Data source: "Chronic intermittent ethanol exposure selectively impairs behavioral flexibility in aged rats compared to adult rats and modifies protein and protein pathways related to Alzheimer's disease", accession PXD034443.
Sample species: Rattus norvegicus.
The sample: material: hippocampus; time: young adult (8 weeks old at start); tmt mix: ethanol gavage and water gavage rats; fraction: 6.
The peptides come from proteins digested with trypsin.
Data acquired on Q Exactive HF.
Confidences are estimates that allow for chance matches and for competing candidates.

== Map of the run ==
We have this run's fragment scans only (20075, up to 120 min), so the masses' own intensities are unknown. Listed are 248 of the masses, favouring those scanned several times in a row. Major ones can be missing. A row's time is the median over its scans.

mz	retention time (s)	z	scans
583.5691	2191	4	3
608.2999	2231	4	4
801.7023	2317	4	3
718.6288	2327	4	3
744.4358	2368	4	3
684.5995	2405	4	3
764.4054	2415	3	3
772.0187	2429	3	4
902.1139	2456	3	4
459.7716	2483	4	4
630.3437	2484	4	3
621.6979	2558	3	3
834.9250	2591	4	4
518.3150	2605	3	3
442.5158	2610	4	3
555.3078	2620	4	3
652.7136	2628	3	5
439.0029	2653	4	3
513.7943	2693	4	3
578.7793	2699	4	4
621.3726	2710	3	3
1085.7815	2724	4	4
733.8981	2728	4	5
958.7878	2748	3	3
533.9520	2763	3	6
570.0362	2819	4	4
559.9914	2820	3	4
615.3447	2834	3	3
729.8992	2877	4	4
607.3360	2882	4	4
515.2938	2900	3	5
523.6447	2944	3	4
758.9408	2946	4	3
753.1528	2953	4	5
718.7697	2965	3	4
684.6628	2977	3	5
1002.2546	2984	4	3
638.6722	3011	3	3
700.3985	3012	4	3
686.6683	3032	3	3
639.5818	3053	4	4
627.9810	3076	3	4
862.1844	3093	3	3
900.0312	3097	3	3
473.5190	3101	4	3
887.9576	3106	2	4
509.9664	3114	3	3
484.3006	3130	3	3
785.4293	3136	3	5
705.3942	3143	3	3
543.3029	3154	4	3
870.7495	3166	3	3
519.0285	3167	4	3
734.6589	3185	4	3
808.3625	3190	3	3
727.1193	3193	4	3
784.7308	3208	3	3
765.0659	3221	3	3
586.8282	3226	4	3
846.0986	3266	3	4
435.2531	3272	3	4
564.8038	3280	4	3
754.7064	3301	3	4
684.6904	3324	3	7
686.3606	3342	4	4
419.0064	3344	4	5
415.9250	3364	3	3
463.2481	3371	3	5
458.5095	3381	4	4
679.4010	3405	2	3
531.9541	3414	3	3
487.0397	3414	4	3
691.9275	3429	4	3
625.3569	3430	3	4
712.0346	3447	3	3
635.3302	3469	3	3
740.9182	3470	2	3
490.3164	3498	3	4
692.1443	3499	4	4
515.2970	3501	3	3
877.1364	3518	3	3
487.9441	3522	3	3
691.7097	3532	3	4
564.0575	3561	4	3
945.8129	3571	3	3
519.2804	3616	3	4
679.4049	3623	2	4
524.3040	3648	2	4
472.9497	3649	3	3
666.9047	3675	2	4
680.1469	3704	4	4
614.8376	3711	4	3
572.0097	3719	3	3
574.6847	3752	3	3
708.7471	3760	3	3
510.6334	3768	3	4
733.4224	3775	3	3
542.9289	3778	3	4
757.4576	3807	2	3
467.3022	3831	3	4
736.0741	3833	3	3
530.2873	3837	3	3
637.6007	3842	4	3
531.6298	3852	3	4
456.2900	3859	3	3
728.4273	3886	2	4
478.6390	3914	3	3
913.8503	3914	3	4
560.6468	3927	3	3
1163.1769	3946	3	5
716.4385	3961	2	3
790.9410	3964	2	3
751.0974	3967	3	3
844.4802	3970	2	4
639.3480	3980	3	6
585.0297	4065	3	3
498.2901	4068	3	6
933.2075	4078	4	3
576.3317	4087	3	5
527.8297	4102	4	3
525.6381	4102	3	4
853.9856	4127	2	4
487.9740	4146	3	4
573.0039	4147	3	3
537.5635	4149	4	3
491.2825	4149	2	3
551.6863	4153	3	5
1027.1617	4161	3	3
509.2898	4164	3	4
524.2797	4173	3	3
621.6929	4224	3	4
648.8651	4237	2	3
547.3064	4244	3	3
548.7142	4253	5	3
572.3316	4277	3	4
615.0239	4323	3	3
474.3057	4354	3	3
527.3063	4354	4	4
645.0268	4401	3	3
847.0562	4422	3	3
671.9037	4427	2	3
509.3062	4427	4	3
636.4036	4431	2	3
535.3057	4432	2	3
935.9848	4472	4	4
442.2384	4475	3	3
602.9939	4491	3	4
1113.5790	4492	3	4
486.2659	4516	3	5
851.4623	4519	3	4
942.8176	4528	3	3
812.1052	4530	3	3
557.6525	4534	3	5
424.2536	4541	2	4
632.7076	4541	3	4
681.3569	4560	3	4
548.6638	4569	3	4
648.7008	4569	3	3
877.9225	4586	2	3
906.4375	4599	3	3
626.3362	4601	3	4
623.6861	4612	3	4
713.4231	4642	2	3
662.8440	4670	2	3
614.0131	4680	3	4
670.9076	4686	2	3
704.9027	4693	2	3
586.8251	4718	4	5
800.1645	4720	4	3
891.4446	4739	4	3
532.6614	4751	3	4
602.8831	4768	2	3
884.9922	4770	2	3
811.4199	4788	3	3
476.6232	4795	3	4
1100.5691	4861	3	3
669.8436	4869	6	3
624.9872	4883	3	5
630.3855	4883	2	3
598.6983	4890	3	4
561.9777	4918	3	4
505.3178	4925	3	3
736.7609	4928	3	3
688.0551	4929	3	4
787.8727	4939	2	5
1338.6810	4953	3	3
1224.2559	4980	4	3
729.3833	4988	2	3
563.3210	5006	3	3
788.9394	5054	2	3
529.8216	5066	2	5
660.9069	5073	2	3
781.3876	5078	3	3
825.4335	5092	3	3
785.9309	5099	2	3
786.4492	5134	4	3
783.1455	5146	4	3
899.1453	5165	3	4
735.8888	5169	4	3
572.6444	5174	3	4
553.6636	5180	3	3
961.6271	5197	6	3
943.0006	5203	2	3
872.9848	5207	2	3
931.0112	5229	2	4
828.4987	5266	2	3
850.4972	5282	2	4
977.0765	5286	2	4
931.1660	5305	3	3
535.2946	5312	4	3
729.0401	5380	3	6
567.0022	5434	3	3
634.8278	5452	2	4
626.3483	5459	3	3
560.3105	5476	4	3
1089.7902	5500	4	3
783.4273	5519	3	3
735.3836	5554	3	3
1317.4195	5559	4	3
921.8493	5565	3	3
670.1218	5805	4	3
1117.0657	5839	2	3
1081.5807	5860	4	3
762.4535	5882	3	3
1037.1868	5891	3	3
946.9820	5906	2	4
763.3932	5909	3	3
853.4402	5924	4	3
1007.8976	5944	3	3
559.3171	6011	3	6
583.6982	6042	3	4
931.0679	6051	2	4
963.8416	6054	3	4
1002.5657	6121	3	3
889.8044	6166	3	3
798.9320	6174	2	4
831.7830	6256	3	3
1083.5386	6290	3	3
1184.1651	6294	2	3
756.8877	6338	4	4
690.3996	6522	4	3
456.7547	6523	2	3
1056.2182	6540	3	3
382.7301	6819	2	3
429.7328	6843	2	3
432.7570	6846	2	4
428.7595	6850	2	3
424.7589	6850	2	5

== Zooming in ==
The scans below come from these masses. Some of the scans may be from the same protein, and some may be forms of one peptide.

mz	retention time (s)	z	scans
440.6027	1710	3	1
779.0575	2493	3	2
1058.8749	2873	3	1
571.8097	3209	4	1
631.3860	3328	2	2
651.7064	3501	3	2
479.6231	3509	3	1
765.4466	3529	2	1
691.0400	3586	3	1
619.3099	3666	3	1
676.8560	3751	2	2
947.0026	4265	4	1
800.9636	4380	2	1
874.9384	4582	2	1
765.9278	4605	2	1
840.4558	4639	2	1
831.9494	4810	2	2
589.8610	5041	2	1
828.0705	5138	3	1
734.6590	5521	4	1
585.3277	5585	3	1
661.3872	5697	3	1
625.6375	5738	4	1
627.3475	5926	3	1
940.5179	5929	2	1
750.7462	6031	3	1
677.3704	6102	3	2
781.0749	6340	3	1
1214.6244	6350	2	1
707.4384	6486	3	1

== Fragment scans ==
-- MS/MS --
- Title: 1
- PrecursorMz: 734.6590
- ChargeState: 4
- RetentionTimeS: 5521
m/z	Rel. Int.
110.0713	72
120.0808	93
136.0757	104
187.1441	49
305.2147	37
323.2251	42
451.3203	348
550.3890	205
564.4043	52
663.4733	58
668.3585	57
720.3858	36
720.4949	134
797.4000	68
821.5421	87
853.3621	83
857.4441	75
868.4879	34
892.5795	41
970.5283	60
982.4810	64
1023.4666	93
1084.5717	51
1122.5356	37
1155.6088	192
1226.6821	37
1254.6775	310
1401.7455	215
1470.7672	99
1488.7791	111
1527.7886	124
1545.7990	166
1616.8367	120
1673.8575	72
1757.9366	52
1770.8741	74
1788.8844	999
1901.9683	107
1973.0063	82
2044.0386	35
Candidates, best first:
1. (+304.21)-EQASHLGGAVFSGAGN(+0.98)IAAATGLVK(+304.21) 98%
Source protein: Beta-synuclein (Sncb, Q63754)
Explained peaks: b16+ 1788.8844, y1+ 451.3203, b10+ 1254.6775, b11+ 1401.7455, y2+ 550.3890, b9+ 1155.6088, b13+ 1545.7990, y4+ 720.4949, b13-H2O+ 1527.7886, b14+ 1616.8367, b12+ 1488.7791, b17+ 1901.9683, b12-H2O+ 1470.7672, F immonium 120.0808, y5+ 821.5421, b18+ 1973.0063, b5+ 857.4441, b16-H2O+ 1770.8741, H immonium 110.0713, b15+ 1673.8575, b6+ 970.5283, y3+ 663.4733, b8+ 1084.5717, y6+ 892.5795, a10+ 1226.6821, tag ion 305.2147, b4+ 720.3858, b19+ 2044.0386

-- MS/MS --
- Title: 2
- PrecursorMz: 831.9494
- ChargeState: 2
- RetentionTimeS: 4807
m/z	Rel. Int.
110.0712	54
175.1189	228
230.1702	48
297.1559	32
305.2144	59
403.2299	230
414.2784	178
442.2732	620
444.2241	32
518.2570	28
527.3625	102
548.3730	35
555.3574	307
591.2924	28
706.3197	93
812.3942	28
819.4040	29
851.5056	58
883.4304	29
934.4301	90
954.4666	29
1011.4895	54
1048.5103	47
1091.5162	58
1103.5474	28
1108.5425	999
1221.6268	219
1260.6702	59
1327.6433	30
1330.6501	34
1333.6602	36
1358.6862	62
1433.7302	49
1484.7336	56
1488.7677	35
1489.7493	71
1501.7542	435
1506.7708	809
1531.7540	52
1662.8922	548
Candidates, best first:
1. (+304.21)-HIPGAAFFDIDR 99%
Source protein: 3-mercaptopyruvate sulfurtransferase (Mpst, P97532)
Explained peaks: y10+ 1108.5425, b1+ 442.2732, p+ 1662.8922, b2+ 555.3574, y3+ 403.2299, y1+ 175.1189, y11+ 1221.6268, a1+ 414.2784, a2+ 527.3625, tag ion 305.2144, b9+ 1260.6702, y10-NH3+ 1091.5162, b6+ 851.5056, H immonium 110.0712, y9+ 1011.4895, b11+ 1488.7677, int. PGAAF 444.2241, int. PGAA 297.1559, y8+ 954.4666, y7+ 883.4304, int. PGAAFF 591.2924, y4+ 518.2570, y6+ 812.3942

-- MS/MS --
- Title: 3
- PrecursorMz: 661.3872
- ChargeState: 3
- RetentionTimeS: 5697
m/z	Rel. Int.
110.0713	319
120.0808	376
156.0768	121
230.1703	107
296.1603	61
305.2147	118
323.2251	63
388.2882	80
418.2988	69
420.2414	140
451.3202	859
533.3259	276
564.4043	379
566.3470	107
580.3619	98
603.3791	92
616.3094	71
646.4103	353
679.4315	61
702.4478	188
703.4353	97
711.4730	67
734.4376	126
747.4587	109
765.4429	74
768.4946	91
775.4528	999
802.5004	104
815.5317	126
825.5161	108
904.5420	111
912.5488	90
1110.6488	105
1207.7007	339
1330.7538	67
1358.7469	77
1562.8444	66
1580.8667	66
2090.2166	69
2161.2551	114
Candidates, best first:
1. (+304.21)-DLLEPPTSGGFLK(+304.21) 50%
2. (+304.21)-DILEPPTSGGFLK(+304.21) 50%
Leucine and isoleucine cannot be told apart here.
Source protein: Microtubule-associated protein 1A (Map1a, P34926) (or a close relative)
Explained peaks for the first candidate: b4+ 775.4528, y1+ 451.3202, y2+ 564.4043, F immonium 120.0808, b3+ 646.4103, y9+ 1207.7007, b2+ 533.3259, b1+ 420.2414, tag ion 305.2147, a4+ 747.4587, y5+ 825.5161, y8+ 1110.6488, y4+ 768.4946, y6+ 912.5488, y3+ 711.4730, int. PPT 296.1603

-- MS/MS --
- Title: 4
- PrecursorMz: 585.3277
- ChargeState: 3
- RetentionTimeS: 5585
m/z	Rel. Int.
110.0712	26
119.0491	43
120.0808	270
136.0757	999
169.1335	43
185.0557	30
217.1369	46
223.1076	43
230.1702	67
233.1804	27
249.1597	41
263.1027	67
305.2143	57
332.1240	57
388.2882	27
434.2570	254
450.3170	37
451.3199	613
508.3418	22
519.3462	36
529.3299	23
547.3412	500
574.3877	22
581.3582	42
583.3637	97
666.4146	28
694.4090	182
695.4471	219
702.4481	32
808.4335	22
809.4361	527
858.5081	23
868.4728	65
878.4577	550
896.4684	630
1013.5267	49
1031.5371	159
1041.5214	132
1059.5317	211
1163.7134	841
Candidates, best first:
1. (+304.21)-EIFDSYIMK(+304.21) 99%
Source protein: Beta-adrenergic receptor kinase 1 (Grk2, P26817)
Explained peaks: Y immonium 136.0757, b5+ 896.4684, y1+ 451.3199, b5-H2O+ 878.4577, b4+ 809.4361, b2+ 547.3412, F immonium 120.0808, b1+ 434.2570, y3+ 695.4471, b6+ 1059.5317, b3+ 694.4090, a6+ 1031.5371, b6-H2O+ 1041.5214, int. FD 263.1027, a5+ 868.4728, tag ion 305.2143, a2+ 519.3462, a3+ 666.4146, b2-H2O+ 529.3299, y4+ 858.5081

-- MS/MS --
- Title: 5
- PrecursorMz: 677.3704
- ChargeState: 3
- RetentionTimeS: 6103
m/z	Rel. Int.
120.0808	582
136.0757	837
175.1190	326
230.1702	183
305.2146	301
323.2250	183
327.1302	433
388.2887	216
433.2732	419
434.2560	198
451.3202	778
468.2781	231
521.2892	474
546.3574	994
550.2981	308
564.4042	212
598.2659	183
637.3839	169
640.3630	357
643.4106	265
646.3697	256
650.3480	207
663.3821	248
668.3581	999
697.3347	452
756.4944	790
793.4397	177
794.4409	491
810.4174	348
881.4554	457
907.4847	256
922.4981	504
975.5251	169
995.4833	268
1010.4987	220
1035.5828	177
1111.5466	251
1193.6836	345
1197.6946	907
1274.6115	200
Candidates, best first:
1. (+304.21)-QLPIYTEAIVEMYR 99%
Source protein: Myosin heavy chain 14 (Myh14, A0A8I6A9A3)
Explained peaks: b2+ 546.3574, Y immonium 136.0757, b4+ 756.4944, y7+ 881.4554, y5+ 697.3347, b1+ 433.2732, y6+ 810.4174, y1+ 175.1190, tag ion 305.2146, b3+ 643.4106, y9+ 1111.5466, y8+ 1010.4987, y10+ 1274.6115, y4+ 598.2659

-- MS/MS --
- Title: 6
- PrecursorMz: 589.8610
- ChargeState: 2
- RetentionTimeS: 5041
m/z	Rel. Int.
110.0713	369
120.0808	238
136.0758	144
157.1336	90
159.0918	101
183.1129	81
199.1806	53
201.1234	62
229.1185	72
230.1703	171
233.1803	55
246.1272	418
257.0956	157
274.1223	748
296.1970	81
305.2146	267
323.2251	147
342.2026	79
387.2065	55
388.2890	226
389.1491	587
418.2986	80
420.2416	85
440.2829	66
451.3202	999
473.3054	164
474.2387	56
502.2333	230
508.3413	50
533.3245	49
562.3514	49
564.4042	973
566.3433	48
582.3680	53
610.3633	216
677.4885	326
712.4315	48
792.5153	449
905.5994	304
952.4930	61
Candidates, best first:
1. IC(+57.02)LDILK(+304.21) 95%
Source protein: Ubiquitin-conjugating enzyme E2 N (Ube2n, Q9EQX9)
Explained peaks: y1+ 451.3202, y2+ 564.4042, b2+ 274.1223, int. C(+57.02)LD 389.1491, y4+ 792.5153, a2+ 246.1272, y3+ 677.4885, y5+ 905.5994, tag ion 305.2146, b4+ 502.2333, int. LDI 342.2026, int. LD 229.1185, int. LD-CO 201.1234, a4+ 474.2387, b3+ 387.2065, y6++ 533.3245

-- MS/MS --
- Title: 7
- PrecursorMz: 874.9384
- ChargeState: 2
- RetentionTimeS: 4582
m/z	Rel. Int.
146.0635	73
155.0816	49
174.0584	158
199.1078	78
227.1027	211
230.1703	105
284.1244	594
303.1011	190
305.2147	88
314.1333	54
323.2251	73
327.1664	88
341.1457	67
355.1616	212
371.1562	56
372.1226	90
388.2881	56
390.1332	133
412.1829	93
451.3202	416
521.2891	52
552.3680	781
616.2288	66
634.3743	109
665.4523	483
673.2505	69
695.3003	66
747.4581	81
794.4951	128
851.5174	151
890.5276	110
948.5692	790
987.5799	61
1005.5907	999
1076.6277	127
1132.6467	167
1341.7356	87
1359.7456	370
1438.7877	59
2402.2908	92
Candidates, best first:
1. (+42.01)-MESPEGAGPGEITK(+304.21) 99%
Source protein: Dysbindin domain-containing protein 1 (Dbndd1, Q5M831)
Explained peaks: y7+ 1005.5907, y6+ 948.5692, y2+ 552.3680, int. PEG 284.1244, y3+ 665.4523, y1+ 451.3202, y11+ 1359.7456, int. PEGA 355.1616, int. PE 227.1027, b2+ 303.1011, b1+ 174.0584, y5+ 851.5174, b3+ 390.1332, y4+ 794.4951, y8+ 1076.6277, int. PEGAG 412.1829, b3-H2O+ 372.1226, tag ion 305.2147, y11-H2O+ 1341.7356, int. PE-CO 199.1078, a1+ 146.0635, b6+ 673.2505, int. GPGE 341.1457, b5+ 616.2288, y7-H2O+ 987.5799, int. SPEG 371.1562, int. ESP 314.1333, int. GP 155.0816

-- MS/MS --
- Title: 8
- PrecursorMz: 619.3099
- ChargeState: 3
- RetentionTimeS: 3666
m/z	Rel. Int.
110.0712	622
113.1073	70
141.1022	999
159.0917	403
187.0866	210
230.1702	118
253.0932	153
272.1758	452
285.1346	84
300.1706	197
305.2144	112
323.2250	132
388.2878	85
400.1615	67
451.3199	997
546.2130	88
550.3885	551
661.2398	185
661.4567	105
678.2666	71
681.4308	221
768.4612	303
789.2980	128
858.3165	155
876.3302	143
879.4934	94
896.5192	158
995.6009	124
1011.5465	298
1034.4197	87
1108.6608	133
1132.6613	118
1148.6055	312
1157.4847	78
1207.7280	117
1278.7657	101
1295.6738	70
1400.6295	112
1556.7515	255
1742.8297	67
Candidates, best first:
1. LWC(+57.02)TFHDQSMVK(+304.21) 99%
Source protein: Aldo-keto reductase family 1 member B1 (Akr1b1, P07943)
Explained peaks: y1+ 451.3199, H immonium 110.0712, y2+ 550.3885, a2+ 272.1758, W immonium 159.0917, y7+ 1148.6055, y4+ 768.4612, y6+ 1011.5465, y10+ 1556.7515, y3+ 681.4308, b2+ 300.1706, y5+ 896.5192, int. HD 253.0932, tag ion 305.2144, y5-NH3+ 879.4934, int. C(+57.02)TFH 546.2130, int. FH 285.1346, b9-H2O+ 1157.4847, y8+ 1295.6738, int. FHD 400.1615, y11+ 1742.8297

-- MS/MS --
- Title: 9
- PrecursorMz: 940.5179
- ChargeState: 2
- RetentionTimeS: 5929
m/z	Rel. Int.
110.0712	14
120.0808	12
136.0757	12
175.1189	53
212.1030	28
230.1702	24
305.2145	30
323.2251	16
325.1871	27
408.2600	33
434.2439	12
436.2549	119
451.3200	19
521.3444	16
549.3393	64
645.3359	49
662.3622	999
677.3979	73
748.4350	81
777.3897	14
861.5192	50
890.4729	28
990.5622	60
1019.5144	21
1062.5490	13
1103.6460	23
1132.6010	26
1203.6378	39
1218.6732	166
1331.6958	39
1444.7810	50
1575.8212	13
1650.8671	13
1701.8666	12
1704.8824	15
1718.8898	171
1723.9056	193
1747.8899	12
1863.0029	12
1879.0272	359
Candidates, best first:
1. (+304.21)-MIQALELDPNLYR 99%
Source protein: Myosin heavy chain 14 (Myh14, A0A8I6A9A3)
Explained peaks: y5+ 662.3622, b8+ 1218.6732, b1+ 436.2549, b4+ 748.4350, b3+ 677.3979, b2+ 549.3393, b6+ 990.5622, y1+ 175.1189, y12+ 1444.7810, b5+ 861.5192, y5-NH3+ 645.3359, y10+ 1203.6378, y11+ 1331.6958, a1+ 408.2600, tag ion 305.2145, y7+ 890.4729, int. PN 212.1030, int. PNL 325.1871, y9+ 1132.6010, b7+ 1103.6460, y8+ 1019.5144, a2+ 521.3444, y6+ 777.3897, y3-NH3+ 434.2439, Y immonium 136.0757

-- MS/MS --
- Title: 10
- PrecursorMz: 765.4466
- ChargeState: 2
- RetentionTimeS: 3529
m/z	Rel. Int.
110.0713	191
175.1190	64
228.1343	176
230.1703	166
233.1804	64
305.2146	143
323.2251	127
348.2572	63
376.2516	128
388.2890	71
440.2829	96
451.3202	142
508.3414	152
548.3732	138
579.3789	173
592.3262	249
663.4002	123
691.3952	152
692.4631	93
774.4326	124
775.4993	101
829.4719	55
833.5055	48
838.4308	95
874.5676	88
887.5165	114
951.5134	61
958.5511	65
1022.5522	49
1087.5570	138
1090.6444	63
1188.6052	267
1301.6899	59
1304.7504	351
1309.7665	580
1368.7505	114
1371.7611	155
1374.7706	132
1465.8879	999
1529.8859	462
Candidates, best first:
1. (+304.21)-ATDVM(+15.99)IAGK(+304.21) 99%
Source protein: Adenosylhomocysteinase (Ahcy, P10760)
Explained peaks: p+ 1529.8859, b3+ 592.3262, y3+ 579.3789, y2+ 508.3414, b4+ 691.3952, tag ion 305.2146, y1+ 451.3202, b1+ 376.2516, b5-CH4SO+ 774.4326, a4+ 663.4002, b6-CH4SO+ 887.5165, y5-CH4SO+ 775.4993, b5+ 838.4308, y4+ 692.4631, y6-CH4SO+ 874.5676, b7-CH4SO+ 958.5511, y8-CH4SO+ 1090.6444, a1+ 348.2572, b6+ 951.5134, b7+ 1022.5522

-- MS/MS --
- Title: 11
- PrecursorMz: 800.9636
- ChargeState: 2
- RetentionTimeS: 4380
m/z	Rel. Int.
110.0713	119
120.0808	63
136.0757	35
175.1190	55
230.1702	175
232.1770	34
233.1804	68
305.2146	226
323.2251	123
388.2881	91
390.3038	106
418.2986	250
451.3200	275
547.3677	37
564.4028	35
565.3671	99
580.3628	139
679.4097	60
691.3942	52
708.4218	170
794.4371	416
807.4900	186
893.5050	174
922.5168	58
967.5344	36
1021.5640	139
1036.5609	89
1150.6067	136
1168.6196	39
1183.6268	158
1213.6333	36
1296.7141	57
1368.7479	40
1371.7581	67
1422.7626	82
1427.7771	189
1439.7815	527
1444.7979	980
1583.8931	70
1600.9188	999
Candidates, best first:
1. (+304.21)-LFNDVQEK(+304.21) 99%
Source protein: RNA cytidine acetyltransferase (Nat10, A6HNS0)
Explained peaks: p+ 1600.9188, b4+ 794.4371, y1+ 451.3200, b1+ 418.2986, tag ion 305.2146, y4+ 807.4900, b5+ 893.5050, y3+ 708.4218, y7+ 1183.6268, b6+ 1021.5640, y2+ 580.3628, b7+ 1150.6067, a1+ 390.3038, b2+ 565.3671, y6+ 1036.5609, F immonium 120.0808, b3+ 679.4097, y5+ 922.5168, y3-NH3+ 691.3942

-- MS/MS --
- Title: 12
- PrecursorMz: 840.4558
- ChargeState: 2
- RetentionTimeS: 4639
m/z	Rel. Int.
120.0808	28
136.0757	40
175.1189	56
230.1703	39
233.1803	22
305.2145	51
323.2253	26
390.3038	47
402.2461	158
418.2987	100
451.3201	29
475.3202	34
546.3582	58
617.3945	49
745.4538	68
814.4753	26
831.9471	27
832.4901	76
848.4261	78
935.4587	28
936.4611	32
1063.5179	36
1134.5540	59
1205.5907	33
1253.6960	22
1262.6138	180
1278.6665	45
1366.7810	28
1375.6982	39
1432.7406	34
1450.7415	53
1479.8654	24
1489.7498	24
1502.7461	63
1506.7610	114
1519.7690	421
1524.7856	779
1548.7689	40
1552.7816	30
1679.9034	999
Candidates, best first:
1. (+304.21)-LGAAQSPFSDLNR 99%
Source protein: Similar to RIKEN cDNA 2010107G23 (Predicted), isoform CRA_a (Fam241b, F7EPJ6)
Explained peaks: p+ 1679.9034, y12+ 1262.6138, y3+ 402.2461, b1+ 418.2987, y7+ 848.4261, b6+ 832.4901, b5+ 745.4538, y10+ 1134.5540, b3+ 546.3582, y1+ 175.1189, tag ion 305.2145, b4+ 617.3945, a1+ 390.3038, b10+ 1278.6665, y9+ 1063.5179, b2+ 475.3202, y11+ 1205.5907, y8+ M+1 936.4611, y8+ 935.4587, F immonium 120.0808, p-NH3++ 831.9471, b6-H2O+ 814.4753

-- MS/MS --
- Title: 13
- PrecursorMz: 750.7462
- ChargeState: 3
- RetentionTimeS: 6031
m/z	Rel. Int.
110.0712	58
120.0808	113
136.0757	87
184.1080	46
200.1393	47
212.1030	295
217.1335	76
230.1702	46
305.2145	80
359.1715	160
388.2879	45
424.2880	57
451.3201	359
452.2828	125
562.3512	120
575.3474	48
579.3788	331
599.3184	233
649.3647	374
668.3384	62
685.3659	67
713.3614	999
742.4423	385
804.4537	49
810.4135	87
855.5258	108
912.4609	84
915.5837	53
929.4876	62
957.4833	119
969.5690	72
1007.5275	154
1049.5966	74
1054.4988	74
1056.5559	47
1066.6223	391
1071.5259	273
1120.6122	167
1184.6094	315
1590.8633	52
Candidates, best first:
1. (+304.21)-FM(+15.99)NPFNLPNLYQK(+304.21) 99%
Source protein: Stress-induced-phosphoprotein 1 (Stip1, O35814)
Explained peaks: b3+ 713.3614, y6+ 1066.6223, y3+ 742.4423, b3-CH4SO+ 649.3647, y1+ 451.3201, y2+ 579.3788, b7+ 1184.6094, int. NP 212.1030, b6+ 1071.5259, b2+ 599.3184, b7-CH4SO+ 1120.6122, int. NPF 359.1715, b6-CH4SO+ 1007.5275, b1+ 452.2828, y2-NH3+ 562.3512, b5+ 957.4833, F immonium 120.0808, y4+ 855.5258, Y immonium 136.0757, b4+ 810.4135, tag ion 305.2145, b6-NH3+ 1054.4988, y6-NH3+ 1049.5966, y5+ 969.5690, a3+ 685.3659, a5+ 929.4876, a1+ 424.2880, int. NP-CO 184.1080

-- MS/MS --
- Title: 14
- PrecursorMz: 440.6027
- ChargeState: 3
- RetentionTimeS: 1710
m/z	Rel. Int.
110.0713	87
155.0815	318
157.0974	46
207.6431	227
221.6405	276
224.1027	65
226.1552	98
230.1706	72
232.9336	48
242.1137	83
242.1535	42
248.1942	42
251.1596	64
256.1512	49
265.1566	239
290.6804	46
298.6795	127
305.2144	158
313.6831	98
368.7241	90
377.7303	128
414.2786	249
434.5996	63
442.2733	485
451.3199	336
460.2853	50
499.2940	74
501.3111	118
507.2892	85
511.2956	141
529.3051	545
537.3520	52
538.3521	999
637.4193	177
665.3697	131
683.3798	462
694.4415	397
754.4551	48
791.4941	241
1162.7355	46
Candidates, best first:
1. (+304.21)-HSPGVSK(+304.21) 99%
Source protein: Microtubule-associated protein 1A (Map1a, P34926)
Explained peaks: y2+ 538.3521, b2+ 529.3051, b1+ 442.2733, b4+ 683.3798, y4+ 694.4415, y1+ 451.3199, int. PG 155.0815, b1++ 221.6405, a1+ 414.2786, y5+ 791.4941, b2++ 265.1566, y3+ 637.4193, tag ion 305.2144, b2-H2O+ 511.2956, b4-H2O+ 665.3697, a2+ 501.3111, b3++ 313.6831, H immonium 110.0713, int. SPG 242.1137, int. SPG-H2O 224.1027, p-H2O+++ 434.5996, b2-H2O++ 256.1512, int. GV 157.0974

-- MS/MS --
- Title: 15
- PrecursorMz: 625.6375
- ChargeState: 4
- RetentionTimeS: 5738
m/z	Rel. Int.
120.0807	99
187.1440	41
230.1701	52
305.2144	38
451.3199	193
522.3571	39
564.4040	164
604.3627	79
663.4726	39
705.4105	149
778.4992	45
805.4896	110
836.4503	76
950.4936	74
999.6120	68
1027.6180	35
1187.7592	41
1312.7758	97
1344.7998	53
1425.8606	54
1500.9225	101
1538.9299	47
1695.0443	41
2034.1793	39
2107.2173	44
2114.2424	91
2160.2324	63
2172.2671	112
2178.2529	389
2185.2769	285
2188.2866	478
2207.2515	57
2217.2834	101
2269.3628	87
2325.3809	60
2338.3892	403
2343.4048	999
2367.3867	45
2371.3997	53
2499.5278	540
Candidates, best first:
1. (+304.21)-FK(+304.21)DALELLRPWAK(+304.21) 99%
Source protein: Tetratricopeptide repeat protein 39B (Ttc39b, D3ZC96)
Explained peaks: p+ 2499.5278, y1+ 451.3199, y4+ 805.4896, y10+ 1500.9225, F immonium 120.0807, b6+ 1312.7758, b3+ 999.6120, b7+ 1425.8606, y7+ 1187.7592, b9+ 1695.0443, y2+ 522.3571, tag ion 305.2144

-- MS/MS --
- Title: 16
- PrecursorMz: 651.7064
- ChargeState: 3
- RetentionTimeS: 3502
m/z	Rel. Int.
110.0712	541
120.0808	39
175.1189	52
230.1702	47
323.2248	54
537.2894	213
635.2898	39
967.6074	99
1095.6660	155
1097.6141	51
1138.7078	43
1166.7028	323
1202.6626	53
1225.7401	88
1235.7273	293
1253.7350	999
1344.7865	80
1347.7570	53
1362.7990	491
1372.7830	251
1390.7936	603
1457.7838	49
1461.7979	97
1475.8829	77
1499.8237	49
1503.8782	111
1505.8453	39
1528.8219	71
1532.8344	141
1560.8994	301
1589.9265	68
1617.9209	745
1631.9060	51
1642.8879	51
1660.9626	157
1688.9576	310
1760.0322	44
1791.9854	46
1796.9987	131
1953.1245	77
Candidates, best first:
1. (+304.21)-TK(+304.21)EQASHLGGAVF 99%
Source protein: Beta-synuclein (Sncb, Q63754)
Explained peaks: b6+ 1253.7350, b10+ 1617.9209, b7+ 1390.7936, H immonium 110.0712, a7+ 1362.7990, b5+ 1166.7028, b11+ 1688.9576, b9+ 1560.8994, b6-H2O+ 1235.7273, b7-H2O+ 1372.7830, a11+ 1660.9626, b4+ 1095.6660, b8+ 1503.8782, b3+ 967.6074, a6+ 1225.7401, a8+ 1475.8829, a10+ 1589.9265, a5+ 1138.7078, F immonium 120.0808

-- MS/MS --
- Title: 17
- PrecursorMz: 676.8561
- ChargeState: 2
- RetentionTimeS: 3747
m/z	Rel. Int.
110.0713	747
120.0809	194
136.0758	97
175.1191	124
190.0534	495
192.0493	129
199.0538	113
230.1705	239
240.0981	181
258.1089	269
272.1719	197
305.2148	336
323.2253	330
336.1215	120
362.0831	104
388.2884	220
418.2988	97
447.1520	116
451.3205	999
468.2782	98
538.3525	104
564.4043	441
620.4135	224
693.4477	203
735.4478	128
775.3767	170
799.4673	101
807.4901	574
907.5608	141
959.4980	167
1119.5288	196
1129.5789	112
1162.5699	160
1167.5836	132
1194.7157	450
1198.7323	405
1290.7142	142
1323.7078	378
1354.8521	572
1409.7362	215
Candidates, best first:
1. (+42.01)-M(+15.99)EQVNELK(+304.21) 99%
Source protein: Stress-induced-phosphoprotein 1 (Stip1, O35814)
Explained peaks: y1+ 451.3205, y4+ 807.4901, b1+ 190.0534, y2+ 564.4043, tag ion 305.2148, y3+ 693.4477, b3+ 447.1520

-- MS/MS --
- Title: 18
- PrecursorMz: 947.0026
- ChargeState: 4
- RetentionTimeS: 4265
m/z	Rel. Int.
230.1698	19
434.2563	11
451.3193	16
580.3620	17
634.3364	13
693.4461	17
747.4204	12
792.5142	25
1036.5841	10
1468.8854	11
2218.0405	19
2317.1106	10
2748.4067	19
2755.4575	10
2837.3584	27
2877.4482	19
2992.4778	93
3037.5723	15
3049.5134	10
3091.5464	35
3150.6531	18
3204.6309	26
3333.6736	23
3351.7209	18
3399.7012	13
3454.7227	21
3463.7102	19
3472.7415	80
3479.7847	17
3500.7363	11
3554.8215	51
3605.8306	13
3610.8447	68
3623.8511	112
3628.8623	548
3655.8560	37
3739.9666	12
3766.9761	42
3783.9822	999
Candidates, best first:
1. (+304.21)-EAELGPENTAAREESEAEVK(+304.21)EDVIEK(+304.21) 90%
Source protein: Microtubule-associated protein 1A (Map1a, P34926)
Explained peaks: y4+ 792.5142, b18+ 2218.0405, y25+ 3351.7209, y3+ 693.4461, y2+ 580.3620, y1+ 451.3193, b3+ 634.3364, b4+ 747.4204, b1+ 434.2563, y7+ 1468.8854, b19+ 2317.1106, y19+ 2755.4575, y6+ 1036.5841

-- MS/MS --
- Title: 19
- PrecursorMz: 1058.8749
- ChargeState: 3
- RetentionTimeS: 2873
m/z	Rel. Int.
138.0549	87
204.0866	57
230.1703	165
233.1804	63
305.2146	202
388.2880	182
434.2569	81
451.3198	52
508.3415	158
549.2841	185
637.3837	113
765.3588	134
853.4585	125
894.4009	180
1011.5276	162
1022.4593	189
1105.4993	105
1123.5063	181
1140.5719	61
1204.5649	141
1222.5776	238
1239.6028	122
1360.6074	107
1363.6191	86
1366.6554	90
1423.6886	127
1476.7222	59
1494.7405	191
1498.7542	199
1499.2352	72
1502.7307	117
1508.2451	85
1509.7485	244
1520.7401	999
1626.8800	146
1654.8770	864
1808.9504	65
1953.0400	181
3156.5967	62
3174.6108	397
Candidates, best first:
1. (+304.21)-EDSEEQTVK(+304.21)PGPEEGTSEEGK(+304.21) 99%
Source protein: Microtubule-associated protein 1A (Map1a, P34926)
Explained peaks: y12+ 1520.7401, b9+ 1654.8770, p+ 3174.6108, b8+ 1222.5776, tag ion 305.2146, b6+ 1022.4593, b2+ 549.2841, y13+ 1953.0400, b7+ 1123.5063, b5+ 894.4009, y7+ 1011.5276, y2+ 508.3415, a9+ 1626.8800, b8-H2O+ 1204.5649, b4+ 765.3588, y11+ 1423.6886, y5+ 853.4585, y12-H2O+ 1502.7307, y3+ 637.3837, b7-H2O+ 1105.4993, y10+ 1366.6554, b1+ 434.2569, b11+ 1808.9504, y8+ 1140.5719, y1+ 451.3198

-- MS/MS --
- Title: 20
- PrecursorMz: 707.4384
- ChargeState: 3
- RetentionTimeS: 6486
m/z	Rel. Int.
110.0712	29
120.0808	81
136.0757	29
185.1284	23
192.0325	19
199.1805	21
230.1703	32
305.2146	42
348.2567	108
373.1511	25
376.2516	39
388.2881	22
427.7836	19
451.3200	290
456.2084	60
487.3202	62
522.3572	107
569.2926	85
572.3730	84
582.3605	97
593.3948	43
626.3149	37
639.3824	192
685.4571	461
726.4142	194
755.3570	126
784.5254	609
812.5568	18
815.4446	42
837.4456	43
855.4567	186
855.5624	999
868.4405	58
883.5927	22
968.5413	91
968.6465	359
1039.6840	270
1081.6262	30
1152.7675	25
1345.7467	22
Candidates, best first:
1. (+304.21)-APVLVALALIESGMK(+304.21) 99%
Source protein: Protein tyrosine phosphatase type IVA 3 (Ptp4a3, A0A8I5Y855)
Explained peaks: b6+ 855.5624, b5+ 784.5254, b4+ 685.4571, b7+ 968.6465, y1+ 451.3200, b8+ 1039.6840, y4+ 726.4142, y3+ 639.3824, y5+ 855.4567, a1+ 348.2567, y2+ 582.3605, y6+ 968.5413, b3+ 572.3730, y5-H2O+ 837.4456, tag ion 305.2146, b1+ 376.2516, y7+ 1081.6262, b9+ 1152.7675, int. AL 185.1284

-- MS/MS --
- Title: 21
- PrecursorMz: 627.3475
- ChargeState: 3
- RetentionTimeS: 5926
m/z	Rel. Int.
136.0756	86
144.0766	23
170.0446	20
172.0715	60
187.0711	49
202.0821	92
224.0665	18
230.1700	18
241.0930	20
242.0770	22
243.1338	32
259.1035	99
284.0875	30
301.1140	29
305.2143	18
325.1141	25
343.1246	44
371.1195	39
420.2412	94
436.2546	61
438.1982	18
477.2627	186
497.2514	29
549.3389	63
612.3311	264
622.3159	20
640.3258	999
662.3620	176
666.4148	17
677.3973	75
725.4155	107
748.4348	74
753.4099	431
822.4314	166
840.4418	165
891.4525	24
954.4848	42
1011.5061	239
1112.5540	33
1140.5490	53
Same neutral mass as scan 9, at another charge and at about the same time. Recurring here: scan 9's b1+, b2+, b3+, b4+ and y5+.
Candidates, best first:
1. (+304.21)-MIQALELDPNLYR 90%
Source protein: Myosin heavy chain 14 (Myh14, A0A8I6A9A3)
Explained peaks: y5+ 662.3620, Y immonium 136.0756, b3+ 677.3973, b4+ 748.4348, b2+ 549.3389, b1+ 436.2546, tag ion 305.2143

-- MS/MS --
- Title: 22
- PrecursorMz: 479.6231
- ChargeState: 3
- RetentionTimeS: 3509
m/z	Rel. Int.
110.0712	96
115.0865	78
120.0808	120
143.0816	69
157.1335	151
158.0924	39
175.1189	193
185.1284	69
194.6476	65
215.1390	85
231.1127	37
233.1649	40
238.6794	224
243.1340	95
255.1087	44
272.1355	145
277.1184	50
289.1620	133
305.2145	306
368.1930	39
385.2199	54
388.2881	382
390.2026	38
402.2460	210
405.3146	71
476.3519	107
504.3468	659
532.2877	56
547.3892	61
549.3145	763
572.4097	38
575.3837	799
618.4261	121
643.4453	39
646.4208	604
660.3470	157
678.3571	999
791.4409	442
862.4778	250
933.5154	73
Candidates, best first:
1. K(+304.21)AAALEFLNR 95%
Source protein: Stress-induced-phosphoprotein 1 (Stip1, O35814)
Explained peaks: y5+ 678.3571, b3+ 575.3837, y4+ 549.3145, b2+ 504.3468, b4+ 646.4208, y6+ 791.4409, tag ion 305.2145, y7+ 862.4778, y3+ 402.2460, y1+ 175.1189, y5-H2O+ 660.3470, int. AL-CO 157.1335, y2-NH3+ 272.1355, y2+ 289.1620, a4+ 618.4261, F immonium 120.0808, a2+ 476.3519, int. LE 243.1340, int. LE-CO 215.1390, int. AA-CO 115.0865, y8+ 933.5154, a1+ 405.3146, int. AA 143.0816, int. AL 185.1284, a3+ 547.3892, y4-NH3+ 532.2877, y3-NH3+ 385.2199, int. EF 277.1184, y1-NH3+ 158.0924, int. LEF 390.2026

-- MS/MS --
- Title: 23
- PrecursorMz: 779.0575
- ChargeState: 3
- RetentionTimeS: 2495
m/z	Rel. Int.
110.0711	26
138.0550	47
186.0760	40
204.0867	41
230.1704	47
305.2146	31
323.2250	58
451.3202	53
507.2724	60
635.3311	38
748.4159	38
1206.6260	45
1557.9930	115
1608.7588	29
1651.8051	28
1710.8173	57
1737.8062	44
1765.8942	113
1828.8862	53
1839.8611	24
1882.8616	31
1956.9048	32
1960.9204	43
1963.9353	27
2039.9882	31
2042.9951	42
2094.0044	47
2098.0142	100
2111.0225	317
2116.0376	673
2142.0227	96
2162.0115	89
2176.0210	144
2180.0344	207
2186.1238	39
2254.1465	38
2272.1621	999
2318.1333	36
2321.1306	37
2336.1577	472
Candidates, best first:
1. (+304.21)-SN(+0.98)GALSTEEREEEM(+15.99)K(+304.21) 75%
Source protein: ELKS/Rab6-interacting/CAST family member 1 (Erc1, Q811U3), if the peptide is right
Explained peaks: b2+ 507.2724, y13+ 1828.8862, y1+ 451.3202, y7-CH4SO+ 1206.6260, b13+ 1737.8062, b4+ 635.3311, b5+ 748.4159, tag ion 305.2146, b12+ 1608.7588

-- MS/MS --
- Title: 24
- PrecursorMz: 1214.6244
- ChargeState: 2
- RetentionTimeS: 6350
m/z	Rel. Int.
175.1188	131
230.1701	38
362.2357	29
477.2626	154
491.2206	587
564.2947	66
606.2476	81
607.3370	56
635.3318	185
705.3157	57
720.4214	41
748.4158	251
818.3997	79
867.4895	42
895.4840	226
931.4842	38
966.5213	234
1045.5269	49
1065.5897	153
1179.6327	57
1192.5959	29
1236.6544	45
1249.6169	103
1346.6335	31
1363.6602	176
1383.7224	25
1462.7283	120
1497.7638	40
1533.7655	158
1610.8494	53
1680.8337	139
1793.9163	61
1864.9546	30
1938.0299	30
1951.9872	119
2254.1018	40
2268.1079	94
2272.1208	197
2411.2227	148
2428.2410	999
Candidates, best first:
1. (+304.21)-GDSALFAVNGFNILVDGGSDR 99%
Source protein: Microtubule-associated protein 1A (Map1a, P34926)
Explained peaks: p+ 2428.2410, y5+ 491.2206, b5+ 748.4158, b7+ 966.5213, b6+ 895.4840, b4+ 635.3318, y13+ 1363.6602, y15+ 1533.7655, b2+ 477.2626, b8+ 1065.5897, y16+ 1680.8337, y1+ 175.1188, y14+ 1462.7283, y19+ 1951.9872, y12+ 1249.6169, y6+ 606.2476, y8+ 818.3997, b3+ 564.2947, y17+ 1793.9163, y7+ 705.3157, b9+ 1179.6327, a4+ 607.3370, b13+ 1610.8494, y10+ 1045.5269, b10+ 1236.6544, a6+ 867.4895, a5+ 720.4214, b12+ 1497.7638, y9+ 931.4842, y13-NH3+ 1346.6335, y18+ 1864.9546, b16+ 1938.0299, b1+ 362.2357, y11+ 1192.5959, b11+ 1383.7224

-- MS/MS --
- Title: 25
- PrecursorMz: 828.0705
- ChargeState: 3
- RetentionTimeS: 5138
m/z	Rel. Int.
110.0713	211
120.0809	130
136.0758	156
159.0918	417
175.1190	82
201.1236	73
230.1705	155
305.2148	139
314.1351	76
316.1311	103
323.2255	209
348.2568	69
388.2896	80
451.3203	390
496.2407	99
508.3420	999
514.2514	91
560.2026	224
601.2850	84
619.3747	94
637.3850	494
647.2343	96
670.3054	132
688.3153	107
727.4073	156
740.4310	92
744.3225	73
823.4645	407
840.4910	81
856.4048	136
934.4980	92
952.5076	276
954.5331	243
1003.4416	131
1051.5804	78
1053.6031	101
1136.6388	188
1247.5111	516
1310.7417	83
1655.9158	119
Candidates, best first:
1. SPESLSSPAM(+15.99)EDLAVEWEGK(+304.21) 98%
Source protein: Microtubule-associated protein 1A (Map1a, P34926)
Explained peaks: y2+ 508.3420, b12+ 1247.5111, y3+ 637.3850, W immonium 159.0918, y4+ 823.4645, y1+ 451.3203, y5+ 952.5076, int. PAM(+15.99)ED 560.2026, tag ion 305.2148, b9+ 856.4048, b7-H2O+ 670.3054, b10+ 1003.4416, b7+ 688.3153, int. EW 316.1311, b5-H2O+ 496.2407, y3-H2O+ 619.3747, y5-H2O+ 934.4980, b5+ 514.2514, b6+ 601.2850, y6+ 1051.5804, b3+ 314.1351, int. SL 201.1236

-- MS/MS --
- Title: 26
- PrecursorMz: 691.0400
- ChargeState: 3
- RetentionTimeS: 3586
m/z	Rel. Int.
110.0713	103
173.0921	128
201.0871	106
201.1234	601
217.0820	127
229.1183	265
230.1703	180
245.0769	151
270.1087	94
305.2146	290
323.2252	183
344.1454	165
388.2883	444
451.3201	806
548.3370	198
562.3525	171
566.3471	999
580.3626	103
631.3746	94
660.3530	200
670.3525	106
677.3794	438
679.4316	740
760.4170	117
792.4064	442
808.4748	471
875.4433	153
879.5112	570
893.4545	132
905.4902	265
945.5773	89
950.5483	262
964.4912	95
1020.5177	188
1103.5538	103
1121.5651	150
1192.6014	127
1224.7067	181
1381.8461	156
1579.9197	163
Candidates, best first:
1. DLDEK(+304.21)DTAAELDK(+304.21) 99%
Source protein: Microtubule-associated protein 1A (Map1a, P34926)
Explained peaks: y2+ 566.3471, y1+ 451.3201, y3+ 679.4316, a2+ 201.1234, y5+ 879.5112, y4+ 808.4748, int. DEK(+304.21)D 792.4064, int. DEK(+304.21) 677.3794, tag ion 305.2146, b2+ 229.1183, b5+ 905.4902, y6+ 950.5483, y2-H2O+ 548.3370, b6+ 1020.5177, int. EK(+304.21) 562.3525, b3+ 344.1454, int. DE 245.0769, b7+ 1121.5651, int. TA 173.0921, int. DT 217.0820, b8+ 1192.6014, int. AE 201.0871, b7-H2O+ 1103.5538

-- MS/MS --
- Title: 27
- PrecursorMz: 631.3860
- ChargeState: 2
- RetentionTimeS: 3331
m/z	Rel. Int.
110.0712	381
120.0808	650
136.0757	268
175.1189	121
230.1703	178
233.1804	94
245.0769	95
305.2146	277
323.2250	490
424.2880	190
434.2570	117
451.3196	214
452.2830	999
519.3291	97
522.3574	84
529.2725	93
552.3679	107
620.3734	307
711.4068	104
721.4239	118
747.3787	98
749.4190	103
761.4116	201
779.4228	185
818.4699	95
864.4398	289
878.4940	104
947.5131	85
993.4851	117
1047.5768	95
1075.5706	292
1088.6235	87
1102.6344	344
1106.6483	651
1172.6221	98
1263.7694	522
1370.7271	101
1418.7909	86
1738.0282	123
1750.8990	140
Candidates, best first: unknown

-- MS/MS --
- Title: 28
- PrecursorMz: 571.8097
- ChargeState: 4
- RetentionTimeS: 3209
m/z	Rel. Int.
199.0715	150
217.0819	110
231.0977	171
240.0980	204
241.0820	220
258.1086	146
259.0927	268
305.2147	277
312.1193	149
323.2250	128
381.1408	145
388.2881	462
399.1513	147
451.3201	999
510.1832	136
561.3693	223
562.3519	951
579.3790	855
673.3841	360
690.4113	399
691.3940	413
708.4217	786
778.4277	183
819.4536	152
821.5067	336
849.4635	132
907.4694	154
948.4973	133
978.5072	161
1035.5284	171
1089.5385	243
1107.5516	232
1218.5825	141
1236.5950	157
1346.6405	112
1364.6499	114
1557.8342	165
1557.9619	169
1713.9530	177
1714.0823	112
Candidates, best first:
1. EEASEEK(+304.21)EQVLEQK(+304.21) 99%
Source protein: Microtubule-associated protein 1A (Map1a, P34926)
Explained peaks: y1+ 451.3201, y2-NH3+ 562.3519, y2+ 579.3790, y3+ 708.4217, y3-NH3+ 691.3940, y3-H2O+ 690.4113, y4+ 821.5067, tag ion 305.2147, b2+ 259.0927, b7-H2O+ 1089.5385, b7+ 1107.5516, y2-H2O+ 561.3693, b2-H2O+ 241.0820, int. EQ-H2O 240.0980, int. SEEK(+304.21) 778.4277, a2+ 231.0977, b8+ 1236.5950, int. EK(+304.21)EQ 819.4536, int. SE-H2O 199.0715, b3-H2O+ 312.1193, b4-H2O+ 399.1513, int. EQ 258.1086, b8-H2O+ 1218.5825, b9+ 1364.6499, b9-H2O+ 1346.6405, int. SE 217.0819

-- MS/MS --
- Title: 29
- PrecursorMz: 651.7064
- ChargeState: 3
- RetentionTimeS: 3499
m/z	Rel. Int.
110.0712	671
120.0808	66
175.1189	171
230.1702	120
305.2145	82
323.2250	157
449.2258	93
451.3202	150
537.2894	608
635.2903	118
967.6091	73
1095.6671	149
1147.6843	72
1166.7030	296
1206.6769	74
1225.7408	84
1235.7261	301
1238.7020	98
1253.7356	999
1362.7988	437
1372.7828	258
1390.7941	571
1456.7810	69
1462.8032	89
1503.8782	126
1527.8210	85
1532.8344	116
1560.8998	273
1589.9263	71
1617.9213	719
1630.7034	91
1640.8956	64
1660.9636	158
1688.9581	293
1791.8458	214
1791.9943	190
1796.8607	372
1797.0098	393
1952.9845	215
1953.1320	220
Same precursor as scan 16 and at about the same time. Recurring here: scan 16's b4+, b5+, b6+, b7+, b8+, b9+, b10+ and b11+.
Candidates, best first:
1. (+304.21)-TK(+304.21)EQASHLGGAVF 99%
Source protein: Beta-synuclein (Sncb, Q63754)
Explained peaks: b6+ 1253.7356, b10+ 1617.9213, H immonium 110.0712, b7+ 1390.7941, a7+ 1362.7988, b6-H2O+ 1235.7261, b5+ 1166.7030, b11+ 1688.9581, b9+ 1560.8998, b7-H2O+ 1372.7828, a11+ 1660.9636, b4+ 1095.6671, b8+ 1503.8782, a6+ 1225.7408, tag ion 305.2145, b3+ 967.6091, a10+ 1589.9263, F immonium 120.0808

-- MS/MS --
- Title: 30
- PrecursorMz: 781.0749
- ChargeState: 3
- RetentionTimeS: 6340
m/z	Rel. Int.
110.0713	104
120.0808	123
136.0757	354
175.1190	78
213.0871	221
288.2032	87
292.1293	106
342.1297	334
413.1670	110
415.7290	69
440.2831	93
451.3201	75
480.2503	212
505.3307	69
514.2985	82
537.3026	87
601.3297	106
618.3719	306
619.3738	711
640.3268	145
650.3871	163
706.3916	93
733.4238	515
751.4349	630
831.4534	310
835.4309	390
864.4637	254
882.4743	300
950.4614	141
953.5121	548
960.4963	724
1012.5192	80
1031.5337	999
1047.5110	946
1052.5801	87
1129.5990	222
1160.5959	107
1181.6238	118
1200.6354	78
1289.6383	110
Candidates, best first:
1. (+304.21)-MTLTMAVELPDSFSPELR 99%
Source protein: Beta-adrenergic receptor kinase 1 (Grk2, P26817)
Explained peaks: y9+ 1047.5110, b4+ 751.4349, b6+ 953.5121, b4-H2O+ 733.4238, y7+ 835.4309, b5+ 882.4743, b5-H2O+ 864.4637, int. PD 213.0871, b3+ 650.3871, y8+ 950.4614, F immonium 120.0808, b8+ 1181.6238, y11+ 1289.6383, y10+ 1160.5959, y5+ 601.3297, y2+ 288.2032, b2+ 537.3026, b7+ 1052.5801, y4+ 514.2985, y1+ 175.1190

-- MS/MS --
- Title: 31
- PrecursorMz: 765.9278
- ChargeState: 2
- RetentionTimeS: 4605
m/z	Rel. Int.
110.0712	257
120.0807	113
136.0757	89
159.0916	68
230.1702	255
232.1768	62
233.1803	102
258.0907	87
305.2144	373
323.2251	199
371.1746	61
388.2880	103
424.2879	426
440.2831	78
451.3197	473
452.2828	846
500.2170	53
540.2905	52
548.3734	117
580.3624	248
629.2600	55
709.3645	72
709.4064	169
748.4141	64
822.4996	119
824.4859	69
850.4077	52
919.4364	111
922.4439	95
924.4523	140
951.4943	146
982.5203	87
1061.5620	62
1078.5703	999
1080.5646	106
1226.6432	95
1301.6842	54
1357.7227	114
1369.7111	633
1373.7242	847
Candidates, best first:
1. (+304.21)-FPC(+57.02)LEEK(+304.21) 99%
Source protein: RNA cytidine acetyltransferase (Nat10, A6HNS0)
Explained peaks: b1+ 452.2828, y1+ 451.3197, a1+ 424.2879, tag ion 305.2144, y2+ 580.3624, y3+ 709.4064, b5+ 951.4943, F immonium 120.0807, y5+ 982.5203, b3+ 709.3645, y6-H2O+ 1061.5620, int. PC(+57.02)L 371.1746, int. PC(+57.02)LEE 629.2600, int. PC(+57.02)LE 500.2170, y6++ 540.2905

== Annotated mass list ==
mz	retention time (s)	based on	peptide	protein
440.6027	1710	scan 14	(+304.21)-HSPGVSK(+304.21)	Map1a
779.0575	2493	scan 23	(+304.21)-SN(+0.98)GALSTEEREEEM(+15.99)K(+304.21) (uncertain)	Erc1, if the peptide is right
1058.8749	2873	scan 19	(+304.21)-EDSEEQTVK(+304.21)PGPEEGTSEEGK(+304.21)	Map1a
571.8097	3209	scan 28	EEASEEK(+304.21)EQVLEQK(+304.21)	Map1a
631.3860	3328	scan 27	not assigned	-
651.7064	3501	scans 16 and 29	(+304.21)-TK(+304.21)EQASHLGGAVF	Sncb
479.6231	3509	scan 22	K(+304.21)AAALEFLNR	Stip1
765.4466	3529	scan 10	(+304.21)-ATDVM(+15.99)IAGK(+304.21)	Ahcy
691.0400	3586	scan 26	DLDEK(+304.21)DTAAELDK(+304.21)	Map1a
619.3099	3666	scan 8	LWC(+57.02)TFHDQSMVK(+304.21)	Akr1b1
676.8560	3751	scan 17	(+42.01)-M(+15.99)EQVNELK(+304.21)	Stip1
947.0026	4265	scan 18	(+304.21)-EAELGPENTAAREESEAEVK(+304.21)EDVIEK(+304.21)	Map1a
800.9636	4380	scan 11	(+304.21)-LFNDVQEK(+304.21)	Nat10
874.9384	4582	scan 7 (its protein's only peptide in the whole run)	(+42.01)-MESPEGAGPGEITK(+304.21)	Dbndd1 (rests on one peptide)
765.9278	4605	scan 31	(+304.21)-FPC(+57.02)LEEK(+304.21)	Nat10
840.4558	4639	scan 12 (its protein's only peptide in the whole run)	(+304.21)-LGAAQSPFSDLNR	Fam241b (rests on one peptide)
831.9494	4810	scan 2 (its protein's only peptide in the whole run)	(+304.21)-HIPGAAFFDIDR	Mpst (rests on one peptide)
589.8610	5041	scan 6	IC(+57.02)LDILK(+304.21)	Ube2n
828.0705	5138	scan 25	SPESLSSPAM(+15.99)EDLAVEWEGK(+304.21)	Map1a
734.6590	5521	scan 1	(+304.21)-EQASHLGGAVFSGAGN(+0.98)IAAATGLVK(+304.21)	Sncb
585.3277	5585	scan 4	(+304.21)-EIFDSYIMK(+304.21)	Grk2
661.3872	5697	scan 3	(+304.21)-DLLEPPTSGGFLK(+304.21) (I or L uncertain)	Map1a (or a close relative)
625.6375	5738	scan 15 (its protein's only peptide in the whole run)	(+304.21)-FK(+304.21)DALELLRPWAK(+304.21)	Ttc39b (rests on one peptide)
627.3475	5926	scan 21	(+304.21)-MIQALELDPNLYR	Myh14
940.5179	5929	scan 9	(+304.21)-MIQALELDPNLYR	Myh14
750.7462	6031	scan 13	(+304.21)-FM(+15.99)NPFNLPNLYQK(+304.21)	Stip1
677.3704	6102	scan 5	(+304.21)-QLPIYTEAIVEMYR	Myh14
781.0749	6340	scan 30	(+304.21)-MTLTMAVELPDSFSPELR	Grk2
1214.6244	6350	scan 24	(+304.21)-GDSALFAVNGFNILVDGGSDR	Map1a
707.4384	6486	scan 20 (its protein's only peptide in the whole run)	(+304.21)-APVLVALALIESGMK(+304.21)	Ptp4a3 (rests on one peptide)

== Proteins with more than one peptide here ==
- Scans 1, 16 and 29: 2 peptides of Beta-synuclein (Sncb, Q63754). These scans cover residues 59-85 of its 137 residues.
- Scans 3, 14, 18, 19, 24, 25, 26 and 28: 8 peptides of Microtubule-associated protein 1A (Map1a, P34926). These scans cover residues 22-34, 48-68, 629-654, 1028-1055, 1301-1320, 1382-1394 and 1501-1514 of its 2774 residues. 1 of the peptides could also come from a close relative.
- Scans 4 and 30: 2 peptides of Beta-adrenergic receptor kinase 1 (Grk2, P26817). These scans cover residues 107-115 and 405-422 of its 689 residues.
- Scans 5, 9 and 21: 2 peptides of Myosin heavy chain 14 (Myh14, A0A8I6A9A3). These scans cover residues 146-159 and 812-824 of its 2041 residues.
- Scans 11 and 31: 2 peptides of RNA cytidine acetyltransferase (Nat10, A6HNS0). These scans cover residues 656-662 and 905-912 of its 1024 residues.
- Scans 13, 17 and 22: 3 peptides of Stress-induced-phosphoprotein 1 (Stip1, O35814). These scans cover residues 1-8, 78-87 and 124-136 of its 543 residues.